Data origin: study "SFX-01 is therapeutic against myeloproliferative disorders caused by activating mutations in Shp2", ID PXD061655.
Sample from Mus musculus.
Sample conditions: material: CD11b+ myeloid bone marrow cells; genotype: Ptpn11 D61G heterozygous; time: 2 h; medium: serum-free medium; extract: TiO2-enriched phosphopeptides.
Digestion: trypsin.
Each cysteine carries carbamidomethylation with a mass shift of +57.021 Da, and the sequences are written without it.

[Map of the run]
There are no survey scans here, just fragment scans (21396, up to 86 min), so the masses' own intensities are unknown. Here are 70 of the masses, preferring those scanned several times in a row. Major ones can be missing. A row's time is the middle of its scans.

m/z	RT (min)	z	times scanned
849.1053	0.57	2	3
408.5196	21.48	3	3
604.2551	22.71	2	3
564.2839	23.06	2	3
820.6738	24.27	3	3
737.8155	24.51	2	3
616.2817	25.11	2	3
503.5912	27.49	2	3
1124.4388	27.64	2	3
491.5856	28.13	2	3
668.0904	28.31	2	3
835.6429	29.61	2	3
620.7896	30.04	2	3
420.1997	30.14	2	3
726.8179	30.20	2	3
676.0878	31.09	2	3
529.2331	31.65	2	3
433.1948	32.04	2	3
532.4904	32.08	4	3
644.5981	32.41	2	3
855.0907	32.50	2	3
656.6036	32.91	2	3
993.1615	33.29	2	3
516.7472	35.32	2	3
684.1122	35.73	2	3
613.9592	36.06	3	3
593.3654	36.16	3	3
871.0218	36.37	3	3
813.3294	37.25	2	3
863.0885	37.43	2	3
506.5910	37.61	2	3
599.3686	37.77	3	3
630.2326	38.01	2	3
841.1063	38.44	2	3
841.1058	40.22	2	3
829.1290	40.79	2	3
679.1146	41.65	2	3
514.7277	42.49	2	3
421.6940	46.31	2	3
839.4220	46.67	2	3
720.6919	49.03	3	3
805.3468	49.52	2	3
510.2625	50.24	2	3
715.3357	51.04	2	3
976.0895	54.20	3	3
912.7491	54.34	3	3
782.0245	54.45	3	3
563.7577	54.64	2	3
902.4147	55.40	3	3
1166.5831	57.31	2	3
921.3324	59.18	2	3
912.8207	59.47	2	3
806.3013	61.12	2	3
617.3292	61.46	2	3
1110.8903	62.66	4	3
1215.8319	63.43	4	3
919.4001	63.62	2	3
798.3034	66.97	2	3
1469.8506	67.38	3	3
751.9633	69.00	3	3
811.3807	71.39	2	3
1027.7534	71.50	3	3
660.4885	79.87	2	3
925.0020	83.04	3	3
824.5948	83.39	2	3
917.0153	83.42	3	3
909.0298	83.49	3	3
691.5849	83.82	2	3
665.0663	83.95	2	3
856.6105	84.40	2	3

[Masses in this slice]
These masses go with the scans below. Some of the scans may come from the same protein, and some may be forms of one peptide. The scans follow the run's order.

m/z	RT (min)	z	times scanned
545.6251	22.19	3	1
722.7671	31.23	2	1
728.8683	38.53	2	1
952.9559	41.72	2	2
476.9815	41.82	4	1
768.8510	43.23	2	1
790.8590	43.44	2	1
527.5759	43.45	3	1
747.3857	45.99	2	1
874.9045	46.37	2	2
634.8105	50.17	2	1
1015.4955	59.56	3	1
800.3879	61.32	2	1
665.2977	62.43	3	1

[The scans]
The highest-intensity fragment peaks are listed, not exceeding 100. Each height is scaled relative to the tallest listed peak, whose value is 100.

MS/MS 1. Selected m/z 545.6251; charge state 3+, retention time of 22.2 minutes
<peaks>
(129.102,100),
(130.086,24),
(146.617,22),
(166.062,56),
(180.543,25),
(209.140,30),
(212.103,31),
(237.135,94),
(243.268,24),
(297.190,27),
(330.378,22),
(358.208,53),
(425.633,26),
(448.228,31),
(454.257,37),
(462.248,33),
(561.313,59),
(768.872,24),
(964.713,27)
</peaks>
Peak labels:
358.208: y3 +PNK
237.135: b2 +VH
448.228: b5 +GPG
561.313: b6 +I
129.102: y1-H2O
130.086: y1-NH3
209.140: a2
212.103: int GPG
Shortlist:
#1 VHGPGIQSGTTNKPNK | 90%
From: Filamin-A (Flna, Q8BTM8)

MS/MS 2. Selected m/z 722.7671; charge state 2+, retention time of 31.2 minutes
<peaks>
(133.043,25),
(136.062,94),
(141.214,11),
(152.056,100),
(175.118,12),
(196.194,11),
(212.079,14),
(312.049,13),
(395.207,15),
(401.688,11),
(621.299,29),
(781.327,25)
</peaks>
Peak labels:
175.118: y1 +R
395.207: y3 +GY
621.299: y5 +PE
781.327: y6 +C
133.043: Imm-C(cam)
Shortlist:
#1 MDCQECPEGYR | 90%
From: Filamin-A (Flna, Q8BTM8)

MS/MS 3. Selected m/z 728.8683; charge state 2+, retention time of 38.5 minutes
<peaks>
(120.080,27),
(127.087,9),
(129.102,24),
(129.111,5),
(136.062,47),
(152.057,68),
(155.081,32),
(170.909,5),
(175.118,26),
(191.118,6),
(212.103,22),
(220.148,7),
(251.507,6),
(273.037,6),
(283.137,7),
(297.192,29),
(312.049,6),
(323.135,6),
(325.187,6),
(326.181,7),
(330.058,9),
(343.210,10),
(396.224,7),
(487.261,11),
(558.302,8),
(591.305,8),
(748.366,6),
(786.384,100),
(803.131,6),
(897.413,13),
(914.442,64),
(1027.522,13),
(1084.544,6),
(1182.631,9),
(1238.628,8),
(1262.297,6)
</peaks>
Peak labels:
175.118: y1 +R
343.210: y3 +PA
487.261: y5 +GS
558.302: y6 +A
786.384: y9 +GGN
914.442: y10 +Q
1027.522: y11 +L
1084.544: y12 +G
591.305: y13++ +P
1238.628: y14 +G
326.181: y3-NH3
897.413: y10-NH3
191.118: a2
127.087: int GP-CO
155.081: int GP
212.103: int GPG
325.187: int GPGL
396.224: int PGLQ
120.080: Imm-F
Shortlist:
#1 AFGPGLQGGNAGSPAR | 99%
From: Filamin-A (Flna, Q8BTM8)

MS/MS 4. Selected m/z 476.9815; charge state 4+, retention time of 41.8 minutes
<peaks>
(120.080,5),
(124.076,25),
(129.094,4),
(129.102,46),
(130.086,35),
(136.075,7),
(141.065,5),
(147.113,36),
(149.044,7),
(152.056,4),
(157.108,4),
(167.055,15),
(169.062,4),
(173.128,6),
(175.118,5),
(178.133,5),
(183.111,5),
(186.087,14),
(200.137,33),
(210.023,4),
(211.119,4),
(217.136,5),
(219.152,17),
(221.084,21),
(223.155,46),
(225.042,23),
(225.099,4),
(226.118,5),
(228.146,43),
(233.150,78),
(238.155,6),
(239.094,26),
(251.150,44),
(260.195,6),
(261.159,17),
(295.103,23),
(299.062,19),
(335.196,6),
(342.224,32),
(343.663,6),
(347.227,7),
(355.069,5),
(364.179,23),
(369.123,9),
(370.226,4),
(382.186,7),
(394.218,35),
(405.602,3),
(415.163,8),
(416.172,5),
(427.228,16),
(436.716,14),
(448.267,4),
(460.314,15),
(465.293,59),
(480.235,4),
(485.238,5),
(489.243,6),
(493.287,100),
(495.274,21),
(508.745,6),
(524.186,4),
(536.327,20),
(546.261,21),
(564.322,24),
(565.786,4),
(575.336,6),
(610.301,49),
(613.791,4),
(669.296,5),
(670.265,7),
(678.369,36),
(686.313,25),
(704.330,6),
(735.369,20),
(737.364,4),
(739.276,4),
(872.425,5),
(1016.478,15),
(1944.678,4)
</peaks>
Peak labels:
147.113: y1 +K
260.195: y2 +L
347.227: y3 +S
460.314: y4 +L
575.336: y5 +D
735.369: y6 +C
872.425: y7 +H
436.716: y7++
480.235: y8++ +S
1016.478: y9 +G
508.745: y9++
228.146: b2 +RA
129.102: y1-H2O
130.086: y1-NH3
613.791: y11-NH3++
211.119: b2-NH3
394.218: b4-H3PO4
493.287: b5-H3PO4
564.322: b6-H3PO4
678.369: b7-H3PO4
Shortlist:
#1 RAPS[Phospho]VANIGSHCDLSLK | 99%
From: Filamin-A (Flna, Q8BTM8)

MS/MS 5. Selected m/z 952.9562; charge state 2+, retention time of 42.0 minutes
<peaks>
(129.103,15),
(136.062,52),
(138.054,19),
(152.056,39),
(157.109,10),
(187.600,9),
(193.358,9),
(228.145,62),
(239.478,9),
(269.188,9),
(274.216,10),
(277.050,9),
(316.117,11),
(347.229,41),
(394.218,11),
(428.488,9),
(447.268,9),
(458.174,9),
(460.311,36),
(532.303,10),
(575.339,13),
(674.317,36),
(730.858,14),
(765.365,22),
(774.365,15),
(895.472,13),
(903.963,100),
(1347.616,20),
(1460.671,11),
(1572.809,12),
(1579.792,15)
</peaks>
The same neutral mass as scan 4, in a different charge state and at about the same time. The peaks in common include that scan's b2, y3, y4 and y5.
Peak labels:
347.229: y3 +SLK
460.311: y4 +L
575.339: y5 +D
228.145: b2 +RA
129.103: y1-H2O
1579.792: y15-H3PO4
394.218: b4-H3PO4
1347.616: b13-H3PO4
674.317: b13-H3PO4++
730.858: b14-H3PO4++
774.365: b15-H3PO4++
903.963: precursor-H3PO4++
Shortlist:
#1 RAPS[Phospho]VANIGSHCDLSLK | 70%
#2 RAPSVANIGS[Phospho]HCDLSLK | 20%
Localization is not certain.
From: Filamin-A (Flna, Q8BTM8)

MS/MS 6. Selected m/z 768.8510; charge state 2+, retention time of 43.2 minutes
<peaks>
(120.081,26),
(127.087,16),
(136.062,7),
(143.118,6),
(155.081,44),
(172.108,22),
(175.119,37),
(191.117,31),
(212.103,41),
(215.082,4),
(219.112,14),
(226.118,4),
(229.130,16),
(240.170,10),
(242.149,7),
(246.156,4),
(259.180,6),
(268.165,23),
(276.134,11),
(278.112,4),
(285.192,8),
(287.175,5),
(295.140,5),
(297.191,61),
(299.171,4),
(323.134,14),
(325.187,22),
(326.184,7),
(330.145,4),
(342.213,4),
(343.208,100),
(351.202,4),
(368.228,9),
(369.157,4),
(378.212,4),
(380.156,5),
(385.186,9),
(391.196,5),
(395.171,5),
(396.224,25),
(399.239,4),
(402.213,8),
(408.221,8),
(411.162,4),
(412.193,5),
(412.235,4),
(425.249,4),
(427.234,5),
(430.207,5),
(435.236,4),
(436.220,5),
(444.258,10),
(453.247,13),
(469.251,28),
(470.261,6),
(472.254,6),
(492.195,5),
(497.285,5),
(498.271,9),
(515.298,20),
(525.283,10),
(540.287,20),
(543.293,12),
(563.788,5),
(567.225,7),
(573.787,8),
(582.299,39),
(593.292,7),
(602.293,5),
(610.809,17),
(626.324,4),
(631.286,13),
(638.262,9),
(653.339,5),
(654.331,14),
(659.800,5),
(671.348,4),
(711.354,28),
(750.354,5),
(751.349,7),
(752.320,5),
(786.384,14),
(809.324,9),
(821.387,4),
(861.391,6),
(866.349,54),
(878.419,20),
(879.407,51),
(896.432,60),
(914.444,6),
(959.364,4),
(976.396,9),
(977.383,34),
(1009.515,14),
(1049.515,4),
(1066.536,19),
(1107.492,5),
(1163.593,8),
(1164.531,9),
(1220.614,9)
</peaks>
Relative to scan 3, this peptide measures about 79.97 Da heavier. Shared peaks include that scan's y1 and y3. Moved by the same mass, divided by the ion's charge: scan 3's y5 to 567.225, y6 to 638.262, y9 to 866.349, y11 to 1107.492, y13++ to 631.286.
Peak labels:
175.119: y1 +R
246.156: y2 +A
343.208: y3 +P
567.225: y5 +GS[Phospho]
638.262: y6 +A
809.324: y8 +GN
866.349: y9 +G
1107.492: y11 +LQ
631.286: y13++ +PG
659.800: y14++ +G
219.112: b2 +AF
276.134: b3 +G
430.207: b5 +PG
543.293: b6 +L
671.348: b7 +Q
229.130: y2-NH3
326.184: y3-NH3
412.235: y4-H3PO4
492.195: y4-H2O
469.251: y5-H3PO4
540.287: y6-H3PO4
896.432: y10-H3PO4
976.396: y10-H2O
977.383: y10-NH3
1009.515: y11-H3PO4
1066.536: y12-H3PO4
1163.593: y13-H3PO4
582.299: y13-H3PO4++
1220.614: y14-H3PO4
610.809: y14-H3PO4++
412.193: b5-H2O
525.283: b6-H2O
653.339: b7-H2O
654.331: b7-NH3
711.354: b8-NH3
191.117: a2
402.213: a5
515.298: a6
127.087: int GP-CO
155.081: int GP
212.103: int GPG
242.149: int LQ
268.165: int PGL
299.171: int GLQ
325.187: int GPGL
396.224: int PGLQ
453.247: int PGLQG
120.081: Imm-F
Shortlist:
#1 AFGPGLQGGNAGS[Phospho]PAR | 99%
From: Filamin-A (Flna, Q8BTM8)

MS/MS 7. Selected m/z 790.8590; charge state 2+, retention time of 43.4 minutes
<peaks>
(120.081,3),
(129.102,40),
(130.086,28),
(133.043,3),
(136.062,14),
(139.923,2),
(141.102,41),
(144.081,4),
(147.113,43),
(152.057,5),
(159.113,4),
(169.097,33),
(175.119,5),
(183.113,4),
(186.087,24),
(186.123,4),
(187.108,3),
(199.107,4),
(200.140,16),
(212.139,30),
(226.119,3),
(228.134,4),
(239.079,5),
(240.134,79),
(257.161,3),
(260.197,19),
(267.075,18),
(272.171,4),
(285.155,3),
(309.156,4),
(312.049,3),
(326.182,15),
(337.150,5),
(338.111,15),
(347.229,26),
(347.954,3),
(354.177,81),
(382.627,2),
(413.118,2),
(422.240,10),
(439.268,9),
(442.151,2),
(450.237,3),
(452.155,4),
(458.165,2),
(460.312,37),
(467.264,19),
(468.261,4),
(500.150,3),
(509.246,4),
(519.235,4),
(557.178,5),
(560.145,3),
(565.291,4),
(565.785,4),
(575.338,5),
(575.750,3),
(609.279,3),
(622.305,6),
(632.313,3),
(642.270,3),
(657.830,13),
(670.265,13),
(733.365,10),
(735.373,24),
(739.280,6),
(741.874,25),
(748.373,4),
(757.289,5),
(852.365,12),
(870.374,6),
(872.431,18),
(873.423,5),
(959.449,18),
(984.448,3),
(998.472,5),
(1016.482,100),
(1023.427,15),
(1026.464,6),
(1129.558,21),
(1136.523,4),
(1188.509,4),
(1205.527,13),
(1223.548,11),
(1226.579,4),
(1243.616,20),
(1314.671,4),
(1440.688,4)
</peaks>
Against scan 4, this peptide measures about 324.19 Da lighter. The peaks in common include scan 4's y1, y2, y3, y4, y5, y6, y7 and y9.
Peak labels:
147.113: y1 +K
260.197: y2 +L
347.229: y3 +S
460.312: y4 +L
575.338: y5 +D
735.373: y6 +C
872.431: y7 +H
959.449: y8 +S
1016.482: y9 +G
1129.558: y10 +I
565.291: y10++
1243.616: y11 +N
622.305: y11++
657.830: y12++ +A
267.075: b2 +S[Phospho]V
338.111: b3 +A
452.155: b4 +N
129.102: y1-H2O
130.086: y1-NH3
998.472: y9-H2O
1226.579: y11-NH3
169.097: b2-H3PO4
240.134: b3-H3PO4
354.177: b4-H3PO4
467.264: b5-H3PO4
748.373: b8-H3PO4
1023.427: b10-H3PO4
1136.523: b11-H3PO4
1223.548: b12-H3PO4
239.079: a2
741.874: precursor-H3PO4++
186.087: int AN
200.140: int NI-CO
228.134: int NI
285.155: int VAN
442.151: int GSHC
133.043: Imm-C(cam)
Shortlist:
#1 S[Phospho]VANIGSHCDLSLK | 99%
From: Filamin-A (Flna, Q8BTM8)

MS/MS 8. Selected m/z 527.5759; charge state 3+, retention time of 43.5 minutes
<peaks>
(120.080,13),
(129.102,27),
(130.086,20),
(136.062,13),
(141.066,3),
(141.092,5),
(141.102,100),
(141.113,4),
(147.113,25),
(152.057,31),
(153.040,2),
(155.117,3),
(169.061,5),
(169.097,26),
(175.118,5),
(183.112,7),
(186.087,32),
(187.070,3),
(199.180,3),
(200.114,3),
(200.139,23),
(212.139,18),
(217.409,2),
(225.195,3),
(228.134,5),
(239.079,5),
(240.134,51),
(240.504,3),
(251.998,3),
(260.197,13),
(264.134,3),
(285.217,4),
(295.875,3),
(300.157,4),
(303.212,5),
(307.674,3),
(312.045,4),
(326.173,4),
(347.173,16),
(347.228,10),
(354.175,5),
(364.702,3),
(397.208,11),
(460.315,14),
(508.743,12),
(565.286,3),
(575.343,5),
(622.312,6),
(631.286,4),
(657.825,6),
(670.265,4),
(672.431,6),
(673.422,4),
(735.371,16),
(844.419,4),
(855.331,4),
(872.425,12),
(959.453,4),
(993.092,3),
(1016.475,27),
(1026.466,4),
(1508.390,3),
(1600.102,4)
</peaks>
The same neutral mass as scan 7, at another charge and at about the same time. The peaks in common include scan 7's y5, y6, y7, y8, y9, y10++, y11++ and y12++.
Peak labels:
147.113: y1 +K
260.197: y2 +L
347.228: y3 +S
460.315: y4 +L
575.343: y5 +D
735.371: y6 +C
872.425: y7 +H
959.453: y8 +S
1016.475: y9 +G
508.743: y9++
565.286: y10++ +I
622.312: y11++ +N
657.825: y12++ +A
129.102: y1-H2O
130.086: y1-NH3
169.097: b2-H3PO4
240.134: b3-H3PO4
354.175: b4-H3PO4
239.079: a2
Shortlist:
#1 S[Phospho]VANIGSHCDLSLK | 99%
From: Filamin-A (Flna, Q8BTM8)

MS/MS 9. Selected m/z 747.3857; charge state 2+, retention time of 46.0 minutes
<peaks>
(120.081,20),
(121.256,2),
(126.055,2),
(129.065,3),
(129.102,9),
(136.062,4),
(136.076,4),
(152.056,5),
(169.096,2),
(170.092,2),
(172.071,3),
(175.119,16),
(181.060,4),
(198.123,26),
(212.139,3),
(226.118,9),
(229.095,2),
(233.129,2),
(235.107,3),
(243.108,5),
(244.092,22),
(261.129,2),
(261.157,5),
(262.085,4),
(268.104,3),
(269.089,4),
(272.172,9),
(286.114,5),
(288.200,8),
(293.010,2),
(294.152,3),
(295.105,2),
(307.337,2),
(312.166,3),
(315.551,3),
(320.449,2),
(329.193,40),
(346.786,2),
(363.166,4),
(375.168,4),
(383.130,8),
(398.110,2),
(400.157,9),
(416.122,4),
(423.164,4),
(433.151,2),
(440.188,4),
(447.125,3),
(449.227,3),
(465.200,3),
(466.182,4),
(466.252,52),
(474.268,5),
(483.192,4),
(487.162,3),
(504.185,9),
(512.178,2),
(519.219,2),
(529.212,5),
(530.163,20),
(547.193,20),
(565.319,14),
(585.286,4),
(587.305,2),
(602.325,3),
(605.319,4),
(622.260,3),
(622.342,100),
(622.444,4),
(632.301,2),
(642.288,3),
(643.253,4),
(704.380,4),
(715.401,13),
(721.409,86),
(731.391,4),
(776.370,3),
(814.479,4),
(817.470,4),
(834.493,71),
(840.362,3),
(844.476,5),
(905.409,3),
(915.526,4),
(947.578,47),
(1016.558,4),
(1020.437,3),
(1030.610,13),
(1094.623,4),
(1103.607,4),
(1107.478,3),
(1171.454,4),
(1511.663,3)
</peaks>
Peak labels:
175.119: y1 +R
272.172: y2 +P
329.193: y3 +G
466.252: y4 +H
565.319: y5 +V
622.342: y6 +G
721.409: y7 +V
834.493: y8 +L
947.578: y9 +L
1094.623: y10 +M[Oxidation]
172.071: b2 +[Carbamyl]-AG
286.114: b3 +N
400.157: b4 +N
547.193: b5 +M[Oxidation]
312.166: y3-NH3
449.227: y4-NH3
605.319: y6-NH3
704.380: y7-NH3
817.470: y8-NH3
1030.610: y10-CH4SO
268.104: b3-H2O
269.089: b3-NH3
383.130: b4-NH3
483.192: b5-CH4SO
530.163: b5-NH3
643.253: b6-NH3
229.095: int NN
261.129: int M[Oxidation]L
262.085: int NM[Oxidation]
375.168: int NM[Oxidation]L
433.151: int GNNM[Oxidation]
Shortlist:
#1 [Carbamyl]-AGNNM[Oxidation]LLVGVHGPR | 80%
From: Filamin-A (Flna, Q8BTM8), if the peptide is right

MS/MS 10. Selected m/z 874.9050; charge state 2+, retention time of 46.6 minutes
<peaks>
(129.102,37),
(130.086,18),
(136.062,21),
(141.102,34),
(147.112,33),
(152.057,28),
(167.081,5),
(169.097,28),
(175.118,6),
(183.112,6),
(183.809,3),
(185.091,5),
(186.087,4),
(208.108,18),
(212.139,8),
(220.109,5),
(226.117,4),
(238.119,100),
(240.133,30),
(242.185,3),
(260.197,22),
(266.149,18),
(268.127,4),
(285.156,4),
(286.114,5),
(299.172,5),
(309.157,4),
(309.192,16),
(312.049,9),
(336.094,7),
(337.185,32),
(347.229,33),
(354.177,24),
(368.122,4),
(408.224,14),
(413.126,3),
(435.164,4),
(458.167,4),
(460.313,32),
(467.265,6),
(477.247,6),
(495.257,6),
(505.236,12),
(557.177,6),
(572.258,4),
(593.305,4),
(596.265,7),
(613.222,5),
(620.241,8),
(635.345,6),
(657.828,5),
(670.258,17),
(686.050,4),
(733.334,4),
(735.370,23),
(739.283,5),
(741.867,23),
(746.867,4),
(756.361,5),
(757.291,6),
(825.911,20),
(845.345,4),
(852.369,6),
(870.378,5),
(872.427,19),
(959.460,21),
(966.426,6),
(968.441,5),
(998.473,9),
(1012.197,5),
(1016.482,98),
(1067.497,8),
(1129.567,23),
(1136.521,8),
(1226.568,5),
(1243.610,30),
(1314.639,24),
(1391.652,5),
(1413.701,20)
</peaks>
Against scan 4, this peptide measures about 156.10 Da lighter. Shared peaks include that scan's y1, y2, y3, y4, y6, y7 and y9.
Peak labels:
147.112: y1 +K
260.197: y2 +L
347.229: y3 +S
460.313: y4 +L
735.370: y6 +CD
872.427: y7 +H
959.460: y8 +S
1016.482: y9 +G
1129.567: y10 +I
1243.610: y11 +N
1314.639: y12 +A
657.828: y12++
1413.701: y13 +V
169.097: b2 +AP
336.094: b3 +S[Phospho]
435.164: b4 +V
620.241: b6 +AN
733.334: b7 +I
129.102: y1-H2O
130.086: y1-NH3
242.185: y2-H2O
998.473: y9-H2O
741.867: y14-H3PO4++
238.119: b3-H3PO4
337.185: b4-H3PO4
408.224: b5-H3PO4
635.345: b7-H3PO4
596.265: b12-H3PO4++
141.102: a2
825.911: precursor-H3PO4++
186.087: int AN
285.156: int VAN
299.172: int ANI
413.126: int HCD
Shortlist:
#1 APS[Phospho]VANIGSHCDLSLK | 99%
From: Filamin-A (Flna, Q8BTM8)

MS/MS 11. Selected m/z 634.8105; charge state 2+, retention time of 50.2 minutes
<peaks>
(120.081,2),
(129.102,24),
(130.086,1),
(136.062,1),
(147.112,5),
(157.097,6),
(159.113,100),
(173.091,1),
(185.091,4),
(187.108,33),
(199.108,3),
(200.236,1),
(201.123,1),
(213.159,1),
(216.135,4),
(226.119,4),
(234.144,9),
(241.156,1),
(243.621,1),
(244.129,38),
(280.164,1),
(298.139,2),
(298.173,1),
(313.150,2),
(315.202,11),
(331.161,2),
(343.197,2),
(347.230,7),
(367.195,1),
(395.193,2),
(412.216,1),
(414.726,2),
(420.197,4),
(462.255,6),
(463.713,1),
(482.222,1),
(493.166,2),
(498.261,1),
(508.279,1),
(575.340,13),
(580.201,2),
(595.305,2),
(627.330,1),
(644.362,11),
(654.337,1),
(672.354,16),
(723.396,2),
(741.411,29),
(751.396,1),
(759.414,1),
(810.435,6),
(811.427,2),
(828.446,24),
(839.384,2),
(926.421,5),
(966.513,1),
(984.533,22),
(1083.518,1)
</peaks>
Peak labels:
147.112: y1 +K
234.144: y2 +S
347.230: y3 +L
462.255: y4 +D
575.340: y5 +L
839.384: y7 +PS[Phospho]
420.197: y7++
926.421: y8 +S
463.713: y8++
187.108: b2 +SV
244.129: b3 +G
343.197: b4 +V
129.102: y1-H2O
130.086: y1-NH3
644.362: y6-H3PO4
741.411: y7-H3PO4
828.446: y8-H3PO4
414.726: y8-H3PO4++
984.533: y10-H3PO4
226.119: b3-H2O
412.216: b5-H2O
159.113: a2
216.135: a3
315.202: a4
157.097: int VG
185.091: int SP
201.123: int LS
493.166: int PS[Phospho]LD
Shortlist:
#1 SVGVSPS[Phospho]LDLSK | 95%
#2 SVGVS[Phospho]PSLDLSK | 5%
Localization is not certain.
From: Filamin-A (Flna, Q8BTM8)

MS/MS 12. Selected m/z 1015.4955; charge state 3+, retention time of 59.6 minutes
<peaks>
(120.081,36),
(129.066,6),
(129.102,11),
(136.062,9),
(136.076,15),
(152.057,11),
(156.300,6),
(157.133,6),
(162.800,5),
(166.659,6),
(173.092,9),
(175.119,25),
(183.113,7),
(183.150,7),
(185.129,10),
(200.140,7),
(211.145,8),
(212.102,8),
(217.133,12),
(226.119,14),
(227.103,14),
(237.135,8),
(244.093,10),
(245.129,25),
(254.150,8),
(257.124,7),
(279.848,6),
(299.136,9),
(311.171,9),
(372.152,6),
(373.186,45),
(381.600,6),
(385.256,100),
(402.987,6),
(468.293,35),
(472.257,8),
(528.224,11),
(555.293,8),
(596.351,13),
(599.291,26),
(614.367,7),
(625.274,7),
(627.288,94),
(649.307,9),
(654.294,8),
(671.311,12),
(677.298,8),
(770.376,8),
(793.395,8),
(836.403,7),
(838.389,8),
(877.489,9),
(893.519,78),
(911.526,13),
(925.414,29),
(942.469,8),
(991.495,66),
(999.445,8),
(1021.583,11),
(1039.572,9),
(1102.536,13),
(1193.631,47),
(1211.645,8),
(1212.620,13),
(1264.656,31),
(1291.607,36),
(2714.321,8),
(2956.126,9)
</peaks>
Peak labels:
175.119: y1 +R
385.256: y3 +PL
793.395: y6 +VQT[Phospho]
991.495: y8 +PT
1291.607: y11 +GDQ
528.224: b5
627.288: b6 +V
838.389: b8 +PN
925.414: b9 +S
649.307: b12++ +PFQ
468.293: y4-H3PO4
596.351: y5-H3PO4
677.298: y5-NH3
893.519: y8-H3PO4
1021.583: y9-H3PO4
1102.536: y9-NH3
1193.631: y11-H3PO4
1264.656: y12-H3PO4
599.291: a6
129.066: int AG
157.133: int AL-CO
173.092: int TA
183.150: int PL-CO
185.129: int AL
211.145: int PL
212.102: int PN
217.133: int PF-CO
226.119: int QP
237.135: int HV
244.093: int DQ
245.129: int PF
299.136: int PNS
311.171: int VPN
372.152: int AGDQ
373.186: int PFQ
472.257: int PFQV
671.311: int PNSPFQ
120.081: Imm-F
Shortlist:
#1 FGGEHVPNSPFQVTALAGDQPTVQT[Phospho]PLR picked at isotope +1 | 99%
From: Filamin-A (Flna, Q8BTM8)

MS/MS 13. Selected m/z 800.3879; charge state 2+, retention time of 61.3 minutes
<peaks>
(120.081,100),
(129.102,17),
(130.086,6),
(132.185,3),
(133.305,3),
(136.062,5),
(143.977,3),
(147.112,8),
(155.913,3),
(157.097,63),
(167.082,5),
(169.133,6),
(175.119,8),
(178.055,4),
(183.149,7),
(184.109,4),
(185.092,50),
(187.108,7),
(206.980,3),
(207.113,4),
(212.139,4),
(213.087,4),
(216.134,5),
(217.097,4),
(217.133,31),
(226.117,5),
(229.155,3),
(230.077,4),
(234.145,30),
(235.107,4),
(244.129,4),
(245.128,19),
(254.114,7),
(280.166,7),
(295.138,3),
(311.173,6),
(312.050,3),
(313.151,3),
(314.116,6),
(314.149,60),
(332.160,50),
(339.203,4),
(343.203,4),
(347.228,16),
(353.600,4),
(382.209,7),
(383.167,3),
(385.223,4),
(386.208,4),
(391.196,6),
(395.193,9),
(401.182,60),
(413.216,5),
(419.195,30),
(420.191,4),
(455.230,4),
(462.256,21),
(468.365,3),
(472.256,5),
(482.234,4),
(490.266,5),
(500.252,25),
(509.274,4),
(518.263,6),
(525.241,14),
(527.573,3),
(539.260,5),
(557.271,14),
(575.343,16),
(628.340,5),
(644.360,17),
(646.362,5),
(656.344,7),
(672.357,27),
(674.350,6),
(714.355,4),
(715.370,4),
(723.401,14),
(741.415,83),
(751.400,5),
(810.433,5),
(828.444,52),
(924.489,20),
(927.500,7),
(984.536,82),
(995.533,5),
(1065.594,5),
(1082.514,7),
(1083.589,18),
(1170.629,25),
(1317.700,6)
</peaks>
Compared with scan 11, the neutral mass is about 331.15 Da heavier. Shared peaks include that scan's y1, y2, y3, y4 and y5. Shifted by that mass: that scan's b2 to 518.263 (b5 here), b4 to 674.350 (b7 here).
Peak labels:
147.112: y1 +K
234.145: y2 +S
347.228: y3 +L
462.256: y4 +D
575.343: y5 +L
1082.514: y10
185.092: b2 +SP
332.160: b3 +F
419.195: b4 +S
518.263: b5 +V
674.350: b7 +GV
129.102: y1-H2O
130.086: y1-NH3
216.134: y2-H2O
644.360: y6-H3PO4
741.415: y7-H3PO4
828.444: y8-H3PO4
984.536: y10-H3PO4
1170.629: y12-H3PO4
1317.700: y13-H3PO4
167.082: b2-H2O
314.149: b3-H2O
401.182: b4-H2O
500.252: b5-H2O
557.271: b6-H2O
656.344: b7-H2O
157.097: a2
391.196: a4
490.266: a5
751.400: precursor-H3PO4++
187.108: int SV
207.113: int FS-CO
217.097: int FS-H2O
217.133: int PF-CO
226.117: int SVG-H2O
235.107: int FS
244.129: int SVG
245.128: int PF
120.081: Imm-F
Shortlist:
#1 SPFSVGVSPS[Phospho]LDLSK | 95%
From: Filamin-A (Flna, Q8BTM8)

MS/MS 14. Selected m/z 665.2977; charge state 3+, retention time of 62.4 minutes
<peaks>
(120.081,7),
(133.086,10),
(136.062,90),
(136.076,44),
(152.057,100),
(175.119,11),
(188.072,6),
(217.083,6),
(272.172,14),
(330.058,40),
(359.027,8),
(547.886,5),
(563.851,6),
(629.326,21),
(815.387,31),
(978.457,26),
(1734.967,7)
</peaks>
Peak labels:
175.119: y1 +R
272.172: y2 +P
629.326: y5 +EEV
815.387: y7 +GE
978.457: y8 +Y
136.076: Imm-Y
Shortlist:
#1 EGSYS[Phospho]ISVLYGEEEVPR | 25%
#2 EGSYSIS[Phospho]VLYGEEEVPR | 25%
#3 EGS[Phospho]YSISVLYGEEEVPR | 20%
#4 EGSY[Phospho]SISVLYGEEEVPR | 20%
Localization is not certain.
From: Filamin-A (Flna, Q8BTM8)

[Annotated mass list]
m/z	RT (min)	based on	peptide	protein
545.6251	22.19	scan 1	VHGPGIQSGTTNKPNK	Flna
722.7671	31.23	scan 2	MDCQECPEGYR	Flna
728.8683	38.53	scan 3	AFGPGLQGGNAGSPAR	Flna
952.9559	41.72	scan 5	RAPS[Phospho]VANIGSHCDLSLK (site uncertain)	Flna
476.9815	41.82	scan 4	RAPS[Phospho]VANIGSHCDLSLK	Flna
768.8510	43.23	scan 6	AFGPGLQGGNAGS[Phospho]PAR	Flna
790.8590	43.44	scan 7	S[Phospho]VANIGSHCDLSLK	Flna
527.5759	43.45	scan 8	S[Phospho]VANIGSHCDLSLK	Flna
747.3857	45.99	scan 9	[Carbamyl]-AGNNM[Oxidation]LLVGVHGPR (uncertain)	Flna, if the peptide is right
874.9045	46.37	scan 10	APS[Phospho]VANIGSHCDLSLK	Flna
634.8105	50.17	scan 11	SVGVSPS[Phospho]LDLSK (site uncertain)	Flna
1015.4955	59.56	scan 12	FGGEHVPNSPFQVTALAGDQPTVQT[Phospho]PLR picked at isotope +1	Flna
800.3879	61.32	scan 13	SPFSVGVSPS[Phospho]LDLSK	Flna
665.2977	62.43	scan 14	EGSYS[Phospho]ISVLYGEEEVPR (site uncertain)	Flna

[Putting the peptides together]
- Scans 1, 2, 3, 4, 5, 6, 7, 8, 10, 11, 12, 13 and 14: 10 peptides of Filamin-A (Flna, Q8BTM8). These scans cover residues 959-973, 1072-1087, 1360-1375, 1516-1532, 1726-1753, 2149-2165 and 2474-2484 of its 2647 residues. Scan 9 may belong here too.